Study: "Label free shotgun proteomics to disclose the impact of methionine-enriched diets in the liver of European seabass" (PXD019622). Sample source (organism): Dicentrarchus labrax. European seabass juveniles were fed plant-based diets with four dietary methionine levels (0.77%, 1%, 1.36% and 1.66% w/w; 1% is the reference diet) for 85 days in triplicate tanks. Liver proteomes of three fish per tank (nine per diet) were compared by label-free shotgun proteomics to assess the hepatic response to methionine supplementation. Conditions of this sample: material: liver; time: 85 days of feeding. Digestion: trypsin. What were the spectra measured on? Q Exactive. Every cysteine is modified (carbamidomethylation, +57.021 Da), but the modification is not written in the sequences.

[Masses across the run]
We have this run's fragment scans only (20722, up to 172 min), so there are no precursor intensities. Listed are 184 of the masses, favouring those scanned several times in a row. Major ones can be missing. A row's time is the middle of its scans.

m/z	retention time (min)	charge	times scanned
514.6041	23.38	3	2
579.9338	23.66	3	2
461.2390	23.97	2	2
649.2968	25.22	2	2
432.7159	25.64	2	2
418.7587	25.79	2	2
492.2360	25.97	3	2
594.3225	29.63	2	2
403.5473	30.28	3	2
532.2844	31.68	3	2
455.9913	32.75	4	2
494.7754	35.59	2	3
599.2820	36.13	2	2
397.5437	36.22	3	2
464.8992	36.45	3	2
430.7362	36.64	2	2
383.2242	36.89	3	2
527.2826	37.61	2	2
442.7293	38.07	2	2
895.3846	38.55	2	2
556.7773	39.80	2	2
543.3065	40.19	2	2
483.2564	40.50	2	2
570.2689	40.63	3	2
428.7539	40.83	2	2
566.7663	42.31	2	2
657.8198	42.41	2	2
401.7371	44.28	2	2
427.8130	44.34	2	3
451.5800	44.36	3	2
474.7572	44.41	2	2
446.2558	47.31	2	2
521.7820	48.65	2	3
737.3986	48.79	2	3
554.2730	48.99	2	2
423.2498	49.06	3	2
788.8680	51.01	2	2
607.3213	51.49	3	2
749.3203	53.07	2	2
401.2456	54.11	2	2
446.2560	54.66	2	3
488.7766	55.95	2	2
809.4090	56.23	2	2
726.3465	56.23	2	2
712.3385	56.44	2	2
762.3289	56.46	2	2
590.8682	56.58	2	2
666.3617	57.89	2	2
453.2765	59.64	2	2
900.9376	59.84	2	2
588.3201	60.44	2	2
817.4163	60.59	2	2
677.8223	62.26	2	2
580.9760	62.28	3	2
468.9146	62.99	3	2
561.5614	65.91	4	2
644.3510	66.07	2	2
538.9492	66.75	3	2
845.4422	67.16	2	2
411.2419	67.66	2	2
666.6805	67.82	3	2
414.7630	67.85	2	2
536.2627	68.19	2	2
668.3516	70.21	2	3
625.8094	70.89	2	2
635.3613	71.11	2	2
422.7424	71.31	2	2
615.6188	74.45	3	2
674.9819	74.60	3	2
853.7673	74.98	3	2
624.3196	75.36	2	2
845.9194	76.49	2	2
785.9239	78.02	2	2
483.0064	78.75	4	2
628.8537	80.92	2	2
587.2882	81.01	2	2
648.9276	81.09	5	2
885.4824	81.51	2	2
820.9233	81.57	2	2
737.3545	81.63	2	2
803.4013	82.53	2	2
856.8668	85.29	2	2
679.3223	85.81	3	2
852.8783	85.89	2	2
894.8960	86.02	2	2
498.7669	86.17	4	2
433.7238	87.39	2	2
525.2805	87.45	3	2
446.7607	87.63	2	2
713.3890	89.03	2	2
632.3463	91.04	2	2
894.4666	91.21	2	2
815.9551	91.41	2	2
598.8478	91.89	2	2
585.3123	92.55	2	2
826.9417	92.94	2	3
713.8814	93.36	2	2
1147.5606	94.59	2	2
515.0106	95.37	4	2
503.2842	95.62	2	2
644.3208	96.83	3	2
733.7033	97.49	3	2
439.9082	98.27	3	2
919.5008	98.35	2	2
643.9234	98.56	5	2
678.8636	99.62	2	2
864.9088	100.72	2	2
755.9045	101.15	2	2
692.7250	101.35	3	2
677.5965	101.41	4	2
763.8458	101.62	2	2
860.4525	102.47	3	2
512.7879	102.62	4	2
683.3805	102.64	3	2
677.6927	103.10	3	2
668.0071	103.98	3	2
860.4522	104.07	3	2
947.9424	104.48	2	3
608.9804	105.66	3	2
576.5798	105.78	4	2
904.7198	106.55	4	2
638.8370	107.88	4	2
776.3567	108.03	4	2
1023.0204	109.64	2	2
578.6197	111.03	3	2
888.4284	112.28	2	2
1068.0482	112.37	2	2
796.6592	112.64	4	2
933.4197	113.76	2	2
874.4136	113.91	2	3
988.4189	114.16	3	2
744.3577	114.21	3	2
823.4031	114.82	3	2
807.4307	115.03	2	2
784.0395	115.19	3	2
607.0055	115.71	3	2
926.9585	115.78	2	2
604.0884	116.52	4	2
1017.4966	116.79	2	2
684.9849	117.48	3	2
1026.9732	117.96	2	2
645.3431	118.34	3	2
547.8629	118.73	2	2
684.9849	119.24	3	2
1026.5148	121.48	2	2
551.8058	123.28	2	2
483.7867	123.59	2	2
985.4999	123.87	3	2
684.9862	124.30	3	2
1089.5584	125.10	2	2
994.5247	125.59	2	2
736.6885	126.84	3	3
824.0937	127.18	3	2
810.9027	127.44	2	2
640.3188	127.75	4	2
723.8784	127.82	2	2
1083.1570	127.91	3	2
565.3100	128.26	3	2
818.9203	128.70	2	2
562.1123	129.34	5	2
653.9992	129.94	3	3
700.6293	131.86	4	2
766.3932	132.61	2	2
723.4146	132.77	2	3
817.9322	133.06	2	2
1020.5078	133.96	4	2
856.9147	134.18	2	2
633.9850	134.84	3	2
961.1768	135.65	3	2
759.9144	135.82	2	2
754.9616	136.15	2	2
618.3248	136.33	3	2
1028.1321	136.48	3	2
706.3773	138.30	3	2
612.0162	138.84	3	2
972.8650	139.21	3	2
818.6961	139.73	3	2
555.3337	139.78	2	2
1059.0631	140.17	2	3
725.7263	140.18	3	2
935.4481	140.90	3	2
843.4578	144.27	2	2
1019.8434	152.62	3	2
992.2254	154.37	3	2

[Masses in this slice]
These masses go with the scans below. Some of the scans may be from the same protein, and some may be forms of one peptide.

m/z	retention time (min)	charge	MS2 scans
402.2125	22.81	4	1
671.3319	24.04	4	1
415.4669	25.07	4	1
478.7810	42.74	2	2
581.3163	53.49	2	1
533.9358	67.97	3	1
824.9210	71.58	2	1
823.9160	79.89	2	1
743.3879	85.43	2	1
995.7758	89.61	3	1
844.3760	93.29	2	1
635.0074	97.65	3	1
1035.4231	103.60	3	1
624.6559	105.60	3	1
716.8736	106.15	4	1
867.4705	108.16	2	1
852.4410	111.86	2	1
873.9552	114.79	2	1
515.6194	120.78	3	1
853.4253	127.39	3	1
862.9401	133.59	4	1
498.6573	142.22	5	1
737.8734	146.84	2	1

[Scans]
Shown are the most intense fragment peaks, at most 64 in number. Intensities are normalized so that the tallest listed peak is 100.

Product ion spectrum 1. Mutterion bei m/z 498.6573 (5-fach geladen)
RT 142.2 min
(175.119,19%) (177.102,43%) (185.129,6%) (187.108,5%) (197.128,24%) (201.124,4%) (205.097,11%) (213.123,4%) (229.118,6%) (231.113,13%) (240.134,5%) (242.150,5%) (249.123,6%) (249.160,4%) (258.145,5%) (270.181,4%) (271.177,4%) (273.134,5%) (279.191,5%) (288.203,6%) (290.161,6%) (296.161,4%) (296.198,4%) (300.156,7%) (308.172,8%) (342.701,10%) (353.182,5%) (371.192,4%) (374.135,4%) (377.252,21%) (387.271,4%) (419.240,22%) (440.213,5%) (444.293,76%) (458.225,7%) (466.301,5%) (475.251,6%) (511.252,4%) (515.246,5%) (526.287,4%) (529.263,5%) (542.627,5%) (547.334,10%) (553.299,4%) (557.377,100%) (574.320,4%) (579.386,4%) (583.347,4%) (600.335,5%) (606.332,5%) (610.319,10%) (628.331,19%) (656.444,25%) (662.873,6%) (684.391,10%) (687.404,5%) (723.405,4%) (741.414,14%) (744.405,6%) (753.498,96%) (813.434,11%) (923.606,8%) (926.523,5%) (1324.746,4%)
What each peak is: y1+ = 175.119; y3+ = 419.240; y4+ = 547.334; y5+ = 684.391; y5++ = 342.701; y6+ = 813.434; y7+ = 926.523; y10++ = 606.332; y11+ = 1324.746; y11++ = 662.873; y12++ = 744.405; b2+ = 205.097; a2+ = 177.102; internal-VGI = 270.181; internal-GIH = 308.172
Sequence: GFEFDVGIHYIGDLLEHKPFR (prob. 99%)

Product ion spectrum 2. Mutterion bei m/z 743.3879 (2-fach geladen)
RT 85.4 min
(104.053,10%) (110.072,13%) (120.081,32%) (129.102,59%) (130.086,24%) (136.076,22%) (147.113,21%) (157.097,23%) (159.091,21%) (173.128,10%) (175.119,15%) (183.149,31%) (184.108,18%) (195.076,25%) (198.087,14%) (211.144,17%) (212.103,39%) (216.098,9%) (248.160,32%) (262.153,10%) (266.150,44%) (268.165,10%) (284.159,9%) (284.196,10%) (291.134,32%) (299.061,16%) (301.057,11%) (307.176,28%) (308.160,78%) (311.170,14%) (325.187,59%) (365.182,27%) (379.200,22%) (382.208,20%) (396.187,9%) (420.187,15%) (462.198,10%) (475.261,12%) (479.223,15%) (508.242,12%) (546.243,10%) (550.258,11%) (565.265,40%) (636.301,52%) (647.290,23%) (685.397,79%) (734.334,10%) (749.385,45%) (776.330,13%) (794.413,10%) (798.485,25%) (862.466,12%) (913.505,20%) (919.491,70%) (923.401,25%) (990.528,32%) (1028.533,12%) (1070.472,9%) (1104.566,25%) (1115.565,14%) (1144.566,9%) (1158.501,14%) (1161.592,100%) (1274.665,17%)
What each peak is: y1+ = 147.113; y2+ = 248.160; y3+ = 379.200; y4+ = 508.242; y5+ = 565.265; y6+ = 636.301; y7+ = 749.385; y8+ = 862.466; y9+ = 919.491; y10+ = 990.528; y11+ = 1104.566; y12+ = 1161.592; y13+ = 1274.665; b2+ = 212.103; b3+ = 325.187; b4+ = 382.208; y1-H2O+ = 129.102; y1-NH3+ = 130.086; y12-NH3+ = 1144.566; b2-NH3+ = 195.076; b3-H2O+ = 307.176; b3-NH3+ = 308.160; b4-NH3+ = 365.182; b5-NH3+ = 479.223; b6-NH3+ = 550.258; a2+ = 184.108; internal-PI-CO = 183.149; internal-PI = 211.144; internal-PIG = 268.165; internal-GLL = 284.196; immonium M = 104.053
Sequence: NPIGNAGLLAGEMTK (prob. 99%)

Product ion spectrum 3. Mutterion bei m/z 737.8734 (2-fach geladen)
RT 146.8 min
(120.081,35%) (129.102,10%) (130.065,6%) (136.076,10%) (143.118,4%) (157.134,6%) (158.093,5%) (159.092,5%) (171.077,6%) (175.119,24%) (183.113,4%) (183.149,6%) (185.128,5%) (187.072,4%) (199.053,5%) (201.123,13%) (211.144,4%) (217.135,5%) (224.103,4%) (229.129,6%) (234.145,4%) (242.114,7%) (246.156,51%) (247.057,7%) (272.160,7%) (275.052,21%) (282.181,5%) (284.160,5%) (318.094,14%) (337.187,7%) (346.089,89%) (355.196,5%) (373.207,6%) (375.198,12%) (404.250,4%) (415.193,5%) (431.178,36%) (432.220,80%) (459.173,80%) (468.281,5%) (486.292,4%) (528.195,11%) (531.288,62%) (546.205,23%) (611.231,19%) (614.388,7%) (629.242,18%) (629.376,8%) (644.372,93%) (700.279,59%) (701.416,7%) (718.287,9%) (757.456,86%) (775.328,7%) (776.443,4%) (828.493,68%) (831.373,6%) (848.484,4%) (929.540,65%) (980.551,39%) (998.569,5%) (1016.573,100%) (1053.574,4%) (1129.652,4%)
What each peak is: no ion series assigned
Sequence: unknown

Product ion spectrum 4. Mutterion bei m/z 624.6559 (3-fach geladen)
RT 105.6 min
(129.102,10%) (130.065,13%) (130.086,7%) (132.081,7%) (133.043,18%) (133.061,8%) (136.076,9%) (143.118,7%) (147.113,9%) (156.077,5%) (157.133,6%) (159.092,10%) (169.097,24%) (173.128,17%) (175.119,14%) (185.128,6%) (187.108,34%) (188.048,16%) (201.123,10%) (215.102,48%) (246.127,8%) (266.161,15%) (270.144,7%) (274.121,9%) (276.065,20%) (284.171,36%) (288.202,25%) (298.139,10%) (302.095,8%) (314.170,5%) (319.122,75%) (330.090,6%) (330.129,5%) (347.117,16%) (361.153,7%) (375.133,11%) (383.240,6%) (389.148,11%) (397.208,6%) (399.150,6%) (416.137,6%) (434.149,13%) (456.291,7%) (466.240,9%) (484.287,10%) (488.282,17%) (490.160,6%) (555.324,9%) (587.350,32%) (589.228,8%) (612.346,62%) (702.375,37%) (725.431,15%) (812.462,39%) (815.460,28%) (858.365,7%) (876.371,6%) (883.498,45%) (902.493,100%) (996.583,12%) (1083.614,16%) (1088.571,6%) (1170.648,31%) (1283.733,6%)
What each peak is: y1+ = 147.113; y2+ = 284.171; y3+ = 383.240; y4+ = 484.287; y5+ = 555.324; y6+ = 612.346; y7+ = 725.431; y8+ = 812.462; y9+ = 883.498; y10+ = 996.583; y11+ = 1083.614; y12+ = 1170.648; y13+ = 1283.733; b2+ = 215.102; b3+ = 314.170; b5+ = 589.228; b8+ = 876.371; y1-H2O+ = 129.102; y1-NH3+ = 130.086; y2-H2O+ = 266.161; b8-H2O+ = 858.365; a2+ = 187.108; internal-DVD = 330.129; internal-CLS = 361.153; internal-VDC = 375.133; internal-DCL = 389.148; internal-DVDC = 490.160; immonium C(cam) = 133.043
Sequence: VDVDCLSSLASLGATVHK (prob. 99%)

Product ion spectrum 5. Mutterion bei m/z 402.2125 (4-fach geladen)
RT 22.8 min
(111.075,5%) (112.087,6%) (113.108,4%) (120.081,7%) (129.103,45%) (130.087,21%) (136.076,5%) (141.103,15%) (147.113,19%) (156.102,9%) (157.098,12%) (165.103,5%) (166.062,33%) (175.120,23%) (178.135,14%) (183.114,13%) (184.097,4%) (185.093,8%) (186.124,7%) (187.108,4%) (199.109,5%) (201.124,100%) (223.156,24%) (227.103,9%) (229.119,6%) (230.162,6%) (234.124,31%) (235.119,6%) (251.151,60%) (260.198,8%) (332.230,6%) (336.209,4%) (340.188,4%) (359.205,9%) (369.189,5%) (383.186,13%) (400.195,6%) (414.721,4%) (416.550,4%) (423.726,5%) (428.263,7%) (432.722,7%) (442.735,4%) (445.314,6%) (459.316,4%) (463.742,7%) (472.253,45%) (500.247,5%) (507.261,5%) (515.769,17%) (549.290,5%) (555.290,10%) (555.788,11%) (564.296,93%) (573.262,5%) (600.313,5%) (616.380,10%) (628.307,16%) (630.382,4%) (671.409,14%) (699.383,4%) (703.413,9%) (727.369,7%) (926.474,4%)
What each peak is: y1+ = 175.120; y3+ = 459.316; y3++ = 230.162; y5++ = 359.205; y6++ = 423.726; y7++ = 472.253; y8++ = 515.769; y9++ = 564.296; b2+ = 229.119; y6-H2O++ = 414.721; y7-NH3+ = 926.474; y7-NH3++ = 463.742; y8-NH3++ = 507.261; y9-H2O++ = 555.290; a2+ = 201.124; internal-PS-CO = 157.098; internal-PS = 185.093; internal-PE-CO = 199.109; internal-LH-CO = 223.156; internal-PE = 227.103; internal-HP = 235.119; internal-LH = 251.151; immonium R-NH3 = 112.087; y9-H2O++ M+1 = 555.788
Sequence: DLLHPSPEEEKRR (prob. 99%)

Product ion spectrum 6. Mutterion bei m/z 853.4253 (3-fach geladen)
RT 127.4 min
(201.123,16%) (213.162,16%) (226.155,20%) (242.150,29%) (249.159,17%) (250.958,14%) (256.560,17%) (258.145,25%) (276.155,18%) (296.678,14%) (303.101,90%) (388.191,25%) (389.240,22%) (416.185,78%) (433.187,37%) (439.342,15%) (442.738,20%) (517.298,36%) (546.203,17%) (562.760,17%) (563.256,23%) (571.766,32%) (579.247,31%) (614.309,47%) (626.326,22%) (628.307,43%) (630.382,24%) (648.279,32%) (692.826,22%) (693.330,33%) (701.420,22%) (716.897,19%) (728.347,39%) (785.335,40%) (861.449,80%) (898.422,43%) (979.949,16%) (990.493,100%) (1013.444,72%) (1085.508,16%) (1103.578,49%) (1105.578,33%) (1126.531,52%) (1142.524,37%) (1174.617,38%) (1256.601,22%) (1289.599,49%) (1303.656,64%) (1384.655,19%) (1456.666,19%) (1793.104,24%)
What each peak is: y2+ = 276.155; y3+ = 389.240; y4+ = 517.298; y5+ = 630.382; y6+ = 701.420; y7+ = 861.449; y8+ = 990.493; y9+ = 1103.578; y10+ = 1174.617; y11+ = 1303.656; b2+ = 226.155; b5+ = 626.326; b9+ = 1085.508; b10+ = 1142.524; b10++ = 571.766; b11++ = 628.307; b12+ = 1384.655; b12++ = 692.826; b13++ = 728.347; y2-H2O+ = 258.145; b10-H2O++ = 562.760; b10-NH3++ = 563.256; internal-LQ = 242.150; b12++ M+1 = 693.330
Sequence: KPERDEWGSGIEALECALQLEK (prob. 99%)

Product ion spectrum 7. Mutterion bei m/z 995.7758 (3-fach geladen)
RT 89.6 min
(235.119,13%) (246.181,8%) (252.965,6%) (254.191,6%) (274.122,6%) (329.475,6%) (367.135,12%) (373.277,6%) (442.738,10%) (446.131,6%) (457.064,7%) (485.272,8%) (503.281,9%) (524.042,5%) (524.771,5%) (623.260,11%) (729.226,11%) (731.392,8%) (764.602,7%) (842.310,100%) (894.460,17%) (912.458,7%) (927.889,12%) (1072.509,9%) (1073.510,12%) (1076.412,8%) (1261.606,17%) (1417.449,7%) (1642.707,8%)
What each peak is: y2+ = 246.181; y4+ = 503.281; y6+ = 731.392; y7+ = 894.460; y10+ = 1261.606; y17++ = 1072.509; b2+ = 274.122; b7+ = 842.310; b9+ = 1076.412; y4-H2O+ = 485.272; internal-PH = 235.119; internal-DHN = 367.135; internal-PHLCD = 623.260
Sequence: LCSDHNDPHLCDFIETHYLDEQVK (prob. 90%)

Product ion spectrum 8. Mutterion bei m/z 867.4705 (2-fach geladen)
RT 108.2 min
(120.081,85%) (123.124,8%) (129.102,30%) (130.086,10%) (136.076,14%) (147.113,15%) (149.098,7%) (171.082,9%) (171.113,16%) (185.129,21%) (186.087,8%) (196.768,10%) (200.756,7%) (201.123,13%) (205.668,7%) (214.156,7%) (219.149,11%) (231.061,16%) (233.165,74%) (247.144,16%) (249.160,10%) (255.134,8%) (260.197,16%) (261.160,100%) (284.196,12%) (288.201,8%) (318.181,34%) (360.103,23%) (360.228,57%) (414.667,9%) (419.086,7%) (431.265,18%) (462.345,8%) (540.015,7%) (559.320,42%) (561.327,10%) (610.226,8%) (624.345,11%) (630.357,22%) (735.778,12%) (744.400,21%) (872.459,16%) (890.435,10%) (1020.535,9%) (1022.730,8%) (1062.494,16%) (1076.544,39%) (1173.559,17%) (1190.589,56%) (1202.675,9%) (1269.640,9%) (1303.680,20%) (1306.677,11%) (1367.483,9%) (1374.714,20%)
What each peak is: y1+ = 147.113; y2+ = 260.197; y5+ = 559.320; y6+ = 630.357; y7+ = 744.400; y8+ = 872.459; y10+ = 1076.544; y11+ = 1190.589; y12+ = 1303.680; y13+ = 1374.714; b2+ = 261.160; b3+ = 360.228; b4+ = 431.265; y1-H2O+ = 129.102; y1-NH3+ = 130.086; y11-NH3+ = 1173.559; a2+ = 233.165; internal-VA = 171.113; internal-AL = 185.129; internal-NA = 186.087; internal-FV-CO = 219.149; internal-FV = 247.144; internal-VAL = 284.196; internal-FVA = 318.181; immonium F = 120.081
Sequence: LFVALNGFQNAGNQLK (prob. 99%)

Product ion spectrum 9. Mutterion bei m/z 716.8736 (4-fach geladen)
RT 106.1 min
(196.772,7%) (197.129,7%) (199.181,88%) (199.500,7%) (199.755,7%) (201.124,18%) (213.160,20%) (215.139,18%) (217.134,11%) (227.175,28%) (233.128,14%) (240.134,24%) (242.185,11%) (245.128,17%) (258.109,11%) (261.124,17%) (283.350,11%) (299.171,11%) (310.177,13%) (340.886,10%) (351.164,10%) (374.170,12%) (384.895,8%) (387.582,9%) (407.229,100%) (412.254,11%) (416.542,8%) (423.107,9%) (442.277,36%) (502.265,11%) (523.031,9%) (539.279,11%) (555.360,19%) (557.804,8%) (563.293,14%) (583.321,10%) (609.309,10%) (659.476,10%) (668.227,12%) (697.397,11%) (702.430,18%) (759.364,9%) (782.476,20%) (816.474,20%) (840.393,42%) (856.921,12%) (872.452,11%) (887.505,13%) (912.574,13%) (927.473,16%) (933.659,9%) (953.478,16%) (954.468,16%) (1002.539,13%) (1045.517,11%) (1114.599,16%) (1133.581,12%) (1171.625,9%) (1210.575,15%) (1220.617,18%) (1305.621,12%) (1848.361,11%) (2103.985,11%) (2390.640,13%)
What each peak is: y2+ = 310.177; y3+ = 407.229; y5+ = 609.309; y8+ = 840.393; y9+ = 953.478; y11+ = 1210.575; b2+ = 227.175; b4+ = 412.254; b7+ = 782.476; y4-NH3++ = 261.124; b22-H2O++ = 1220.617; a2+ = 199.181; internal-LAN = 299.171; internal-EPF = 374.170; internal-PFEK = 502.265; internal-PFEKEQ = 759.364
Sequence: LLANLKEIEEPFEKEQIGSSAMPYK (prob. 90%)

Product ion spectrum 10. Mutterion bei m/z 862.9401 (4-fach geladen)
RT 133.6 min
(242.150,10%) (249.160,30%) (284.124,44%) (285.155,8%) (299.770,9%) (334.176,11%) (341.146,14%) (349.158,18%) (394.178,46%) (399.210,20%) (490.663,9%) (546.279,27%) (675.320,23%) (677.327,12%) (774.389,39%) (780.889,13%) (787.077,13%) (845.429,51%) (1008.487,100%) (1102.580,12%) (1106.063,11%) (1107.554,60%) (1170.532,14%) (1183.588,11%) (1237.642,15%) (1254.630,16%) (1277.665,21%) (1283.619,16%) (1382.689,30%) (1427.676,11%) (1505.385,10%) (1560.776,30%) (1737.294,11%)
What each peak is: y3+ = 399.210; y4+ = 546.279; y5+ = 675.320; y6+ = 774.389; y7+ = 845.429; y8+ = 1008.487; y9+ = 1107.554; y11+ = 1277.665; y14+ = 1560.776; y14++ = 780.889; y20++ = 1106.063; b3+ = 394.178; internal-LGA = 242.150; internal-GPE = 284.124; internal-YLG = 334.176; internal-GPEG = 341.146
Sequence: VMYLGAASGTTVSHVSDIVGPEGLVYAVEFSHR (prob. 90%)

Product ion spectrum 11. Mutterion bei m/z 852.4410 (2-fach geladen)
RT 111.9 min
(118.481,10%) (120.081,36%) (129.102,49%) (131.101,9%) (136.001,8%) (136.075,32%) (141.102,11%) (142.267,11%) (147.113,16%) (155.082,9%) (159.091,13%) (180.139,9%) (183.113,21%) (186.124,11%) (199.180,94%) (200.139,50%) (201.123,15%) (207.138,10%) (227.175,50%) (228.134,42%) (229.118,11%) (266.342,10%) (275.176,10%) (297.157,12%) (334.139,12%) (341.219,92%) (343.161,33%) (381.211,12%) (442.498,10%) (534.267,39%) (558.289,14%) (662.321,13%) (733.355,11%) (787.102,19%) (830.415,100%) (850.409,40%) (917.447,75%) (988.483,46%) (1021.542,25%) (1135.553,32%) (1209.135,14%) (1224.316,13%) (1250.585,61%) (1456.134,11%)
What each peak is: y1+ = 147.113; y4+ = 534.267; y5+ = 662.321; y6+ = 733.355; y7+ = 830.415; y8+ = 917.447; y9+ = 988.483; y10+ = 1135.553; y11+ = 1250.585; b2+ = 227.175; b3+ = 341.219; y1-H2O+ = 129.102; a2+ = 199.180; internal-IN-CO = 200.139; internal-ID-CO = 201.123; internal-IN = 228.134; internal-ID = 229.118; internal-PAQ = 297.157; internal-DFA = 334.139; internal-NID = 343.161; immonium F = 120.081; immonium W = 159.091
Sequence: LINIDFASPAQSNWK (prob. 99%)

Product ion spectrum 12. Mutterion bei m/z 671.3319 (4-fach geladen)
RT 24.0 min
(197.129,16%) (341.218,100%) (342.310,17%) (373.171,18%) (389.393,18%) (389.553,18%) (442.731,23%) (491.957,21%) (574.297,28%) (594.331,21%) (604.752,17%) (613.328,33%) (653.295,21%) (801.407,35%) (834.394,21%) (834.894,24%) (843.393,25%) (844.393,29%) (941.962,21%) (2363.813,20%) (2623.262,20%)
What each peak is: y3+ = 341.218; y7+ = 613.328; y9+ = 801.407; b6+ = 574.297; b14++ = 653.295; b18++ = 843.393; b18-H2O++ = 834.394; internal-PV = 197.129; b18-H2O++ M+1 = 834.894
Sequence: RSAASTGSSDGDGRPPVSPVSTGGSAPPK (prob. 60%) or something else (prob. 40%)

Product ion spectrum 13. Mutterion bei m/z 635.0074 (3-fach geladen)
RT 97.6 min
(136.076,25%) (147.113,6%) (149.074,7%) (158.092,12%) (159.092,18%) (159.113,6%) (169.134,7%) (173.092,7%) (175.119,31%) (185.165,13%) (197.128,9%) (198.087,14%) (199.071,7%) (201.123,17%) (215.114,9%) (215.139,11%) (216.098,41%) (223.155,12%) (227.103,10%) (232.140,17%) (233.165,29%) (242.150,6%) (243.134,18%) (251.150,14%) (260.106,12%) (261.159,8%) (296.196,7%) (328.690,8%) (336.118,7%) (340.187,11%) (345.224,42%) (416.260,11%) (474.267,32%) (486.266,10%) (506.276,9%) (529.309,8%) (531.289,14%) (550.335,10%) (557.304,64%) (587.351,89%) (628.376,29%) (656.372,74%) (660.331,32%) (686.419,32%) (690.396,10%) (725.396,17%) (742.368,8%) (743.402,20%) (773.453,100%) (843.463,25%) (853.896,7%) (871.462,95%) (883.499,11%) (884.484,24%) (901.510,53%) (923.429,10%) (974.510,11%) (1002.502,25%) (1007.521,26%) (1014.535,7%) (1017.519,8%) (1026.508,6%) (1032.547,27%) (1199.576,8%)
What each peak is: y1+ = 175.119; y2+ = 232.140; y3+ = 345.224; y4+ = 474.267; y5+ = 587.351; y6+ = 686.419; y7+ = 773.453; y8+ = 901.510; y9+ = 1032.547; b4+ = 486.266; b5+ = 557.304; b6+ = 656.372; b6++ = 328.690; b7+ = 743.402; b8+ = 871.462; b9+ = 1002.502; y1-NH3+ = 158.092; y2-NH3+ = 215.114; y8-H2O+ = 883.499; y8-NH3+ = 884.484; y9-H2O+ = 1014.535; b7-H2O+ = 725.396; b11-H2O+ = 1199.576; a5+ = 529.309; a6+ = 628.376; a8+ = 843.463; a9+ = 974.510; internal-SQ-H2O = 198.087; internal-IE-CO = 215.139; internal-SQ = 216.098; internal-IE = 243.134; internal-QM = 260.106
Sequence: RIESAVSQMQSVIELGR (prob. 99%)

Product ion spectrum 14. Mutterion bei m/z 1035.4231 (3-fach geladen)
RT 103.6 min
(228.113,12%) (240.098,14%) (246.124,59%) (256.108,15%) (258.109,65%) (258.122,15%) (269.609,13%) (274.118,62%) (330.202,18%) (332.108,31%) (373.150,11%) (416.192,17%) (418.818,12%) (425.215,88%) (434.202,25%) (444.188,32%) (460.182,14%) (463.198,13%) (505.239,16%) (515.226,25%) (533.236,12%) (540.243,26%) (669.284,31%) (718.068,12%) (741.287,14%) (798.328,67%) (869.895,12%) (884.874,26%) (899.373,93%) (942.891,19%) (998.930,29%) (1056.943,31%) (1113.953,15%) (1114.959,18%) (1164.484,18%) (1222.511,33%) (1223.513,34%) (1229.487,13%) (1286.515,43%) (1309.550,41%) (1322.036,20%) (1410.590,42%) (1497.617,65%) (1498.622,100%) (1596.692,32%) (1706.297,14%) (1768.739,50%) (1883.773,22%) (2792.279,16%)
What each peak is: y3+ = 425.215; y4+ = 540.243; y5+ = 669.284; y6+ = 798.328; y7+ = 899.373; y9+ = 1222.511; y10+ = 1309.550; y11+ = 1410.590; y12+ = 1497.617; y13+ = 1596.692; y15+ = 1768.739; y15++ = 884.874; y16+ = 1883.773; y17++ = 998.930; y19++ = 1113.953; y20++ = 1164.484; y22++ = 1286.515; y23++ = 1322.036; b5+ = 533.236; b3-H2O+ = 258.109; b4-H2O+ = 444.188; b5-H2O+ = 515.226; a5+ = 505.239; internal-SW-CO = 246.124; internal-SW-H2O = 256.108; internal-WA = 258.122; internal-SW = 274.118; internal-TDD = 332.108; internal-WAD = 373.150; internal-SWAD = 460.182; y9+ M+1 = 1223.513; y12+ M+1 = 1498.622
Sequence: STSWADETDDLDGDVSTSWHTEEDSYR (prob. 99%)

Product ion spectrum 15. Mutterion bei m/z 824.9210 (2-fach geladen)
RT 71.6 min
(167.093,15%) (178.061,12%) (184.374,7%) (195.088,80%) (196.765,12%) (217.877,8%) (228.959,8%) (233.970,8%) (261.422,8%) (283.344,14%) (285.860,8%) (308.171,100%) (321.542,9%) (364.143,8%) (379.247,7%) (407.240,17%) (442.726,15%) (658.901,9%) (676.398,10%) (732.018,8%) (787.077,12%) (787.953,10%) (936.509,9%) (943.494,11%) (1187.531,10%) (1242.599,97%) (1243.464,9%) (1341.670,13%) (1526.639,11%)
What each peak is: y7+ = 943.494; y10+ = 1242.599; y11+ = 1341.670; b2+ = 195.088; b3+ = 308.171; b4+ = 407.240; a2+ = 167.093; a4+ = 379.247
Sequence: GHLVPSDEITVYYR (prob. 90%)

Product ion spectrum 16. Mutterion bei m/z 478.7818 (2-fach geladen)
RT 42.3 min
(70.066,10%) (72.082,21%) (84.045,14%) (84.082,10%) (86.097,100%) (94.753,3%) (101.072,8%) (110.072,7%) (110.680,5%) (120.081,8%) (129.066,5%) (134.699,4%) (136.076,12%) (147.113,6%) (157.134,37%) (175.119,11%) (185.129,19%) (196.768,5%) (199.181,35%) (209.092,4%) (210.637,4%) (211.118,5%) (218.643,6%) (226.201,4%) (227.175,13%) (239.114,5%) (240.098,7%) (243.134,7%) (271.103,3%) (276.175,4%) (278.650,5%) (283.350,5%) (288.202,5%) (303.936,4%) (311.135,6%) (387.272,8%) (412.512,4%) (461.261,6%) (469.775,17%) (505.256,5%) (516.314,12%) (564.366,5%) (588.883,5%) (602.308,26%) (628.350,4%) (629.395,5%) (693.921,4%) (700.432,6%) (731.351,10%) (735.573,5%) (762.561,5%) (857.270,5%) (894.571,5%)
What each peak is: y1+ = 175.119; y2+ = 288.202; y3+ = 387.272; y4+ = 516.314; y5+ = 629.395; y6+ = 700.432; b2-H2O+ = 239.114; b2-NH3+ = 240.098; b3-NH3+ = 311.135; a1+ = 101.072; p-H2O++ = 469.775; immonium V = 72.082; immonium E-H2O = 84.045; immonium L/I = 86.097
Sequence: QQALEVIR (prob. 99%)

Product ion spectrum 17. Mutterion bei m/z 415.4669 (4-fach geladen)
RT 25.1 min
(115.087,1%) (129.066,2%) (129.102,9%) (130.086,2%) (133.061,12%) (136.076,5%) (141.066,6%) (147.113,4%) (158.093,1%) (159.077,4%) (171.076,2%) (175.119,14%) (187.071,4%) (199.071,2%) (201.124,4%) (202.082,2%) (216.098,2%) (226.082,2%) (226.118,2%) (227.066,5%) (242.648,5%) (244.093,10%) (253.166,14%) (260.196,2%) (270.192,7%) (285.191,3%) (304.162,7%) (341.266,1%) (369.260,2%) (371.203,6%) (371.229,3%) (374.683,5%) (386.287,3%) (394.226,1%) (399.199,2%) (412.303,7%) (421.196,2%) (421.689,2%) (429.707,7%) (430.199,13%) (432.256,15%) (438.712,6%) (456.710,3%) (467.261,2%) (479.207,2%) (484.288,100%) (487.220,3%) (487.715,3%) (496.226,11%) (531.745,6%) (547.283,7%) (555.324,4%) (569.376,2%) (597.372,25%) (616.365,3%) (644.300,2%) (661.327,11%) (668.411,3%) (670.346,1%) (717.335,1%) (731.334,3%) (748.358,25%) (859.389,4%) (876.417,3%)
What each peak is: y1+ = 175.119; y2+ = 304.162; y3+ = 432.256; y4+ = 547.283; y5+ = 661.327; y6+ = 748.358; y6++ = 374.683; y7+ = 876.417; y7++ = 438.712; y8++ = 496.226; y9++ = 531.745; b2+ = 270.192; b3+ = 369.260; b4+ = 484.288; b4++ = 242.648; b5+ = 597.372; b6+ = 668.411; y1-NH3+ = 158.093; y5-NH3+ = 644.300; y6-NH3+ = 731.334; y7-NH3+ = 859.389; y7-H2O++ = 429.707; y7-NH3++ = 430.199; y8-H2O++ = 487.220; y8-NH3++ = 487.715; b2-NH3+ = 253.166; b4-NH3+ = 467.261; a3+ = 341.266; a5+ = 569.376; internal-AD-CO = 159.077; internal-AD = 187.071; internal-SN = 202.082; internal-QS = 216.098; internal-DQ = 244.093; internal-RVD = 371.203
Sequence: IRVDIADQSNDKER (prob. 99%)

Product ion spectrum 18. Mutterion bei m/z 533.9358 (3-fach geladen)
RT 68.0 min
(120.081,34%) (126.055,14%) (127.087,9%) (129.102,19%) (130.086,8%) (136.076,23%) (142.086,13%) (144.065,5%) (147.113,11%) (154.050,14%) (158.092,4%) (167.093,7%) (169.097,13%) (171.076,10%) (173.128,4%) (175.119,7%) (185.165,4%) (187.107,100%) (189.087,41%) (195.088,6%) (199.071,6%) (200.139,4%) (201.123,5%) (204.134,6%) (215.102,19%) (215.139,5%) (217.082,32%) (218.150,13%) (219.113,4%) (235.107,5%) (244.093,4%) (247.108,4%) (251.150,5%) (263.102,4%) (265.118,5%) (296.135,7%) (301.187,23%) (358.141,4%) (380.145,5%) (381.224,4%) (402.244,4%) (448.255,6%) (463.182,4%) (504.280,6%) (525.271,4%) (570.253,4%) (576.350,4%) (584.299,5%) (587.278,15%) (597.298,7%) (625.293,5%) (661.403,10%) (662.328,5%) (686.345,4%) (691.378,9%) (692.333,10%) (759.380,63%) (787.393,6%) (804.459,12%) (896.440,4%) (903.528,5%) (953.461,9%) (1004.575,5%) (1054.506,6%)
What each peak is: y1+ = 147.113; y2+ = 204.134; y3+ = 301.187; y4+ = 448.255; y5+ = 576.350; y6+ = 691.378; y7+ = 804.459; y8+ = 903.528; y9+ = 1004.575; b2+ = 217.082; y1-H2O+ = 129.102; y1-NH3+ = 130.086; y2-NH3+ = 187.107; b2-H2O+ = 199.071; a2+ = 189.087; internal-TV-CO = 173.128; internal-TV = 201.123; internal-YT-H2O = 247.108; internal-YT = 265.118; internal-SEY = 380.145; internal-LDKF = 504.280; immonium F = 120.081; immonium Y = 136.076
Sequence: SESEYTVLDKFPGK (prob. 99%)

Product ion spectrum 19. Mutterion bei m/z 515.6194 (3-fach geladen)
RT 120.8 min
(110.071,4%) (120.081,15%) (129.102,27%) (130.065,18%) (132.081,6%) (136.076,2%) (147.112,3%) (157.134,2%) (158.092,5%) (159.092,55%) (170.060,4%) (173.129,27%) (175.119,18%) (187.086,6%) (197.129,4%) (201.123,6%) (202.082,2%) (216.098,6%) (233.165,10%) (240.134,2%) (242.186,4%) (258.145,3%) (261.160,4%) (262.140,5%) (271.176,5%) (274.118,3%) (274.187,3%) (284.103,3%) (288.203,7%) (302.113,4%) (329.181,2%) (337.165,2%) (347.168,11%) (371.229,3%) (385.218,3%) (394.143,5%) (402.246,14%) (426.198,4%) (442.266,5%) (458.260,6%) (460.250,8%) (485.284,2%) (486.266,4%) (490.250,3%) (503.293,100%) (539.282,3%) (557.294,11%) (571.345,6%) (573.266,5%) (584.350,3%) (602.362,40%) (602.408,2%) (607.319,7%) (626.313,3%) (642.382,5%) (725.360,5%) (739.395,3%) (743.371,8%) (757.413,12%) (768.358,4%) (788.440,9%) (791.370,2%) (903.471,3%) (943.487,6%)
What each peak is: y1+ = 175.119; y2+ = 288.203; y3+ = 402.246; y4+ = 503.293; y5+ = 602.362; y6+ = 788.440; y7+ = 903.471; b2+ = 201.123; b4+ = 458.260; b5+ = 571.345; b6+ = 642.382; b7+ = 757.413; b8+ = 943.487; y1-NH3+ = 158.092; y2-NH3+ = 271.176; y3-NH3+ = 385.218; y4-H2O+ = 485.284; y4-NH3+ = 486.266; y5-H2O+ = 584.350; b7-H2O+ = 739.395; a2+ = 173.129; internal-TN = 216.098; internal-KE-H2O = 240.134; internal-IK = 242.186; internal-KE = 258.145; internal-DW-CO = 274.118; internal-DW = 302.113; internal-TNL = 329.181; internal-IKE = 371.229; internal-KELA = 442.266; immonium W = 159.092
Sequence: SIKELADWVTNLR (prob. 99%)

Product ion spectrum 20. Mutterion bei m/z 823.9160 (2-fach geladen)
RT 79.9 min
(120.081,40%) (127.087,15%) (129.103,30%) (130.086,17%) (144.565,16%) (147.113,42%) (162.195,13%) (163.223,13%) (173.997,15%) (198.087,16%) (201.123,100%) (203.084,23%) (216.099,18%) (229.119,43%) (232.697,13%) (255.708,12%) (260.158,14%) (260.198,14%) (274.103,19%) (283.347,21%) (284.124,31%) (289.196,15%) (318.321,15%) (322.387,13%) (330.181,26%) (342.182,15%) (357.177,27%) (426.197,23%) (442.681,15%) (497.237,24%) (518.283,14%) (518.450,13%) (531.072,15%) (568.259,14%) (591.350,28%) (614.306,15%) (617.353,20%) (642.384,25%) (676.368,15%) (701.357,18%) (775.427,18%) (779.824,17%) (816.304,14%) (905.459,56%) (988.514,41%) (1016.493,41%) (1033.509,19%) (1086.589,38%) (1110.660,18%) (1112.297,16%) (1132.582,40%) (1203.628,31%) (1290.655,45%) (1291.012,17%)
What each peak is: y1+ = 147.113; y2+ = 260.198; y4+ = 518.283; y5+ = 617.353; y8+ = 905.459; y9+ = 1033.509; y10+ = 1132.582; y11+ = 1203.628; y12+ = 1290.655; b2+ = 229.119; b3+ = 357.177; b6+ = 614.306; y1-H2O+ = 129.103; y1-NH3+ = 130.086; y9-NH3+ = 1016.493; y13-NH3++ = 701.357; b4-H2O+ = 426.197; b5-H2O+ = 497.237; a2+ = 201.123; internal-QS-H2O = 198.087; internal-QS = 216.099
Sequence: DLQSAVQSSNVEELK (prob. 99%)

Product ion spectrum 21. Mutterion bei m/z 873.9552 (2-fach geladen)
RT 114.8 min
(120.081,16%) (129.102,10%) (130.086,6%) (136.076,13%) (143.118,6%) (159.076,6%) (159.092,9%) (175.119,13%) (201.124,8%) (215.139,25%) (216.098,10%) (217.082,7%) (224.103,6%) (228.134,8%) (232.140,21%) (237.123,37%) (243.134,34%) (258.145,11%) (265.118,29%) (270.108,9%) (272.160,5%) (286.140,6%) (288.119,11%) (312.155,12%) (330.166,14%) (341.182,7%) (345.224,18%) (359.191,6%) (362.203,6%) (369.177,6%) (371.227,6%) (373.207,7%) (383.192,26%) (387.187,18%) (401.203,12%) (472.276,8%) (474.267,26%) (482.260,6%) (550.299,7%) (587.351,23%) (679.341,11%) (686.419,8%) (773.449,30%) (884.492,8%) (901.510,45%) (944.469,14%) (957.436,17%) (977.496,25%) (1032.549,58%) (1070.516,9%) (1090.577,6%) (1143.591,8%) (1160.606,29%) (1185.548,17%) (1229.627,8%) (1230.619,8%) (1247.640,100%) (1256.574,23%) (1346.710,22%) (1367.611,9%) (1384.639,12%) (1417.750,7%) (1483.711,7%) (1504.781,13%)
Compared with scan 13, the neutral mass is about 156.10 Da lighter. The peaks in common include that scan's y2+, y3+, y4+, y5+, y6+, y7+, y8+ and y9+. Moved by the same mass: that scan's b4+ to 330.166 (b3+ here), b5+ to 401.203 (b4+ here).
What each peak is: y1+ = 175.119; y2+ = 232.140; y3+ = 345.224; y4+ = 474.267; y5+ = 587.351; y6+ = 686.419; y7+ = 773.449; y8+ = 901.510; y9+ = 1032.549; y10+ = 1160.606; y11+ = 1247.640; y12+ = 1346.710; y13+ = 1417.750; y14+ = 1504.781; b2+ = 243.134; b3+ = 330.166; b4+ = 401.203; y10-NH3+ = 1143.591; y11-H2O+ = 1229.627; y11-NH3+ = 1230.619; b3-H2O+ = 312.155; b4-H2O+ = 383.192; b5-H2O+ = 482.260; b9-NH3+ = 957.436; a2+ = 215.139; a4+ = 373.207; internal-SA = 159.076; internal-SQ = 216.098; internal-ES = 217.082; internal-SAV = 258.145; internal-ESA-H2O = 270.108; internal-ESA = 288.119; internal-ESAV = 387.187
Sequence: IESAVSQMQSVIELGR (prob. 99%)
Probable co-eluting peptide: TYVQADIYDEFVER, 2+, precursor 874.41. Ions: b2+ = 265.118; y4+ = 550.299; y5+ = 679.341; y8+ = 1070.516; y9+ = 1185.548; y10+ = 1256.574; y11+ = 1384.639; y12+ = 1483.711

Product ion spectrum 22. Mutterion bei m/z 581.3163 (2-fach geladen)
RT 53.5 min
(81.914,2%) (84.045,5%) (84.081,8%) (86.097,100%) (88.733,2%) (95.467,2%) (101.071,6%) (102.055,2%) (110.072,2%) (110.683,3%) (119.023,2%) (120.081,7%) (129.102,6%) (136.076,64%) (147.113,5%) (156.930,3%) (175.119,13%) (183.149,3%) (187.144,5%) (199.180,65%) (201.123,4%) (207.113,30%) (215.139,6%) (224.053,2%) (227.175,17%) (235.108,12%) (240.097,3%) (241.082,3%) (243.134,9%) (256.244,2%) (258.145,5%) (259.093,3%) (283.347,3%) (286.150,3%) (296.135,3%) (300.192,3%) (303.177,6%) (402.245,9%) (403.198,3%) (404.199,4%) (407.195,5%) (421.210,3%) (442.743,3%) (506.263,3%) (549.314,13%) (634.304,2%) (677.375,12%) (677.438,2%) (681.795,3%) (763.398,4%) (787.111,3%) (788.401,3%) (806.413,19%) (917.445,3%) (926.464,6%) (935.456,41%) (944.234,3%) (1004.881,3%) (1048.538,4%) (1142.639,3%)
What each peak is: y1+ = 175.119; y2+ = 303.177; y3+ = 402.245; y4+ = 549.314; y5+ = 677.375; y6+ = 806.413; y7+ = 935.456; y8+ = 1048.538; b2+ = 227.175; y2-NH3+ = 286.150; y6-H2O+ = 788.401; y7-H2O+ = 917.445; a2+ = 199.180; internal-IE-CO = 215.139; internal-EE-H2O = 241.082; internal-IE = 243.134; internal-EE = 259.093; immonium E-H2O = 84.045; immonium L/I = 86.097; immonium Q = 101.071; immonium E = 102.055; immonium F = 120.081
Sequence: IIEEQFVQR (prob. 99%)

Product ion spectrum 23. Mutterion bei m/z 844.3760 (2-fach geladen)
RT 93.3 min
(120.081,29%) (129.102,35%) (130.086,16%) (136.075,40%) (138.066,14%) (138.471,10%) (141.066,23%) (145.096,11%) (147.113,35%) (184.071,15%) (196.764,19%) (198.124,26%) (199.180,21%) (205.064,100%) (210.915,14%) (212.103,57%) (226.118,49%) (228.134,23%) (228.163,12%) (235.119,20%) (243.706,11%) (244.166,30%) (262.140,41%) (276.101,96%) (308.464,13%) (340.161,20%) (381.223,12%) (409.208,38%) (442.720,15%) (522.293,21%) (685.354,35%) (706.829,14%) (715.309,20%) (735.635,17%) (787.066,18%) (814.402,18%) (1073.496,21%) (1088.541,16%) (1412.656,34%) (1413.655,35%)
What each peak is: y1+ = 147.113; y2+ = 262.140; y3+ = 409.208; y4+ = 522.293; y5+ = 685.354; y6+ = 814.402; y9+ = 1073.496; y12+ = 1412.656; y12++ = 706.829; b2+ = 205.064; b3+ = 276.101; y1-H2O+ = 129.102; y1-NH3+ = 130.086; b2-CH4SO+ = 141.066; b3-CH4SO+ = 212.103; internal-PQ-CO = 198.124; internal-PQ = 226.118; internal-PQN = 340.161; immonium F = 120.081; immonium Y = 136.075; y12+ M+1 = 1413.655
Sequence: M(ox)GAPQNGMAEYLFDK (prob. 99%)

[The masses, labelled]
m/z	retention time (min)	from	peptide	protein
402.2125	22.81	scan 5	DLLHPSPEEEKRR	40S ribosomal protein S27 (A0A8C4GQ96)
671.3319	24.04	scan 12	RSAASTGSSDGDGRPPVSPVSTGGSAPPK (uncertain)	EIF4BB, if the peptide is right
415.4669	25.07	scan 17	IRVDIADQSNDKER	EIF4BB
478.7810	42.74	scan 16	QQALEVIR	sbds
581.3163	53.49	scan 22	IIEEQFVQR	acadvl
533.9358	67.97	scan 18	SESEYTVLDKFPGK	iars1
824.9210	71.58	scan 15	GHLVPSDEITVYYR	iars1
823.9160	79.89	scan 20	DLQSAVQSSNVEELK	RAD50 homolog, double strand break repair protein (A0A8C4E4H1)
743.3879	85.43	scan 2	NPIGNAGLLAGEMTK	acadvl
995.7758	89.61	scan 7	LCSDHNDPHLCDFIETHYLDEQVK	Ferritin (A0A8C4I394)
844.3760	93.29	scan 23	M(ox)GAPQNGMAEYLFDK	Ferritin (A0A8C4I394)
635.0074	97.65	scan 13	RIESAVSQMQSVIELGR	iars1
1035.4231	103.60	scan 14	STSWADETDDLDGDVSTSWHTEEDSYR	EIF4BB
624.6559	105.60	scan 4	VDVDCLSSLASLGATVHK	adsl
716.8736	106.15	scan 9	LLANLKEIEEPFEKEQIGSSAMPYK	adsl
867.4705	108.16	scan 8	LFVALNGFQNAGNQLK	acadvl
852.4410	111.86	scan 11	LINIDFASPAQSNWK	prep
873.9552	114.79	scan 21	IESAVSQMQSVIELGR	iars1
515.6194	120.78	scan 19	SIKELADWVTNLR	Ferritin (A0A8C4I394)
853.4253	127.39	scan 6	KPERDEWGSGIEALECALQLEK	Ferritin (A0A8C4I394)
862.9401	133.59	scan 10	VMYLGAASGTTVSHVSDIVGPEGLVYAVEFSHR	rRNA 2'-O-methyltransferase fibrillarin (A0A8P4K576)
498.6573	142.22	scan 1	GFEFDVGIHYIGDLLEHKPFR	retsat.2
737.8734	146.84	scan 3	unknown	-

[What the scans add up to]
- Scans 2, 8 and 22: 3 peptides of Very long-chain specific acyl-CoA dehydrogenase, mitochondrial (acadvl, A0A8C4NIA6). These scans cover residues 470-485, 493-507 and 559-567 of its 655 residues.
- Scans 4 and 9: 2 peptides of Adenylosuccinate lyase (adsl, A0A8P4KE20). These scans cover residues 272-289 and 296-320 of its 509 residues.
- Scans 6, 7, 19 and 23: 4 peptides of Ferritin (LOC127351862, A0A8C4I394). These scans cover residues 85-106, 118-154 and 156-170 of its 178 residues.
- Scans 13, 15, 18 and 21: 4 peptides of Isoleucine--tRNA ligase, cytoplasmic (iars1, A0A8C4EP23). These scans cover residues 265-278, 813-829 and 997-1010 of its 1223 residues.
- Scans 14 and 17: 2 peptides of Eukaryotic translation initiation factor 4B (EIF4BB, E6ZFG9). These scans cover residues 51-77 and 179-192 of its 637 residues. Scan 12 may belong here too.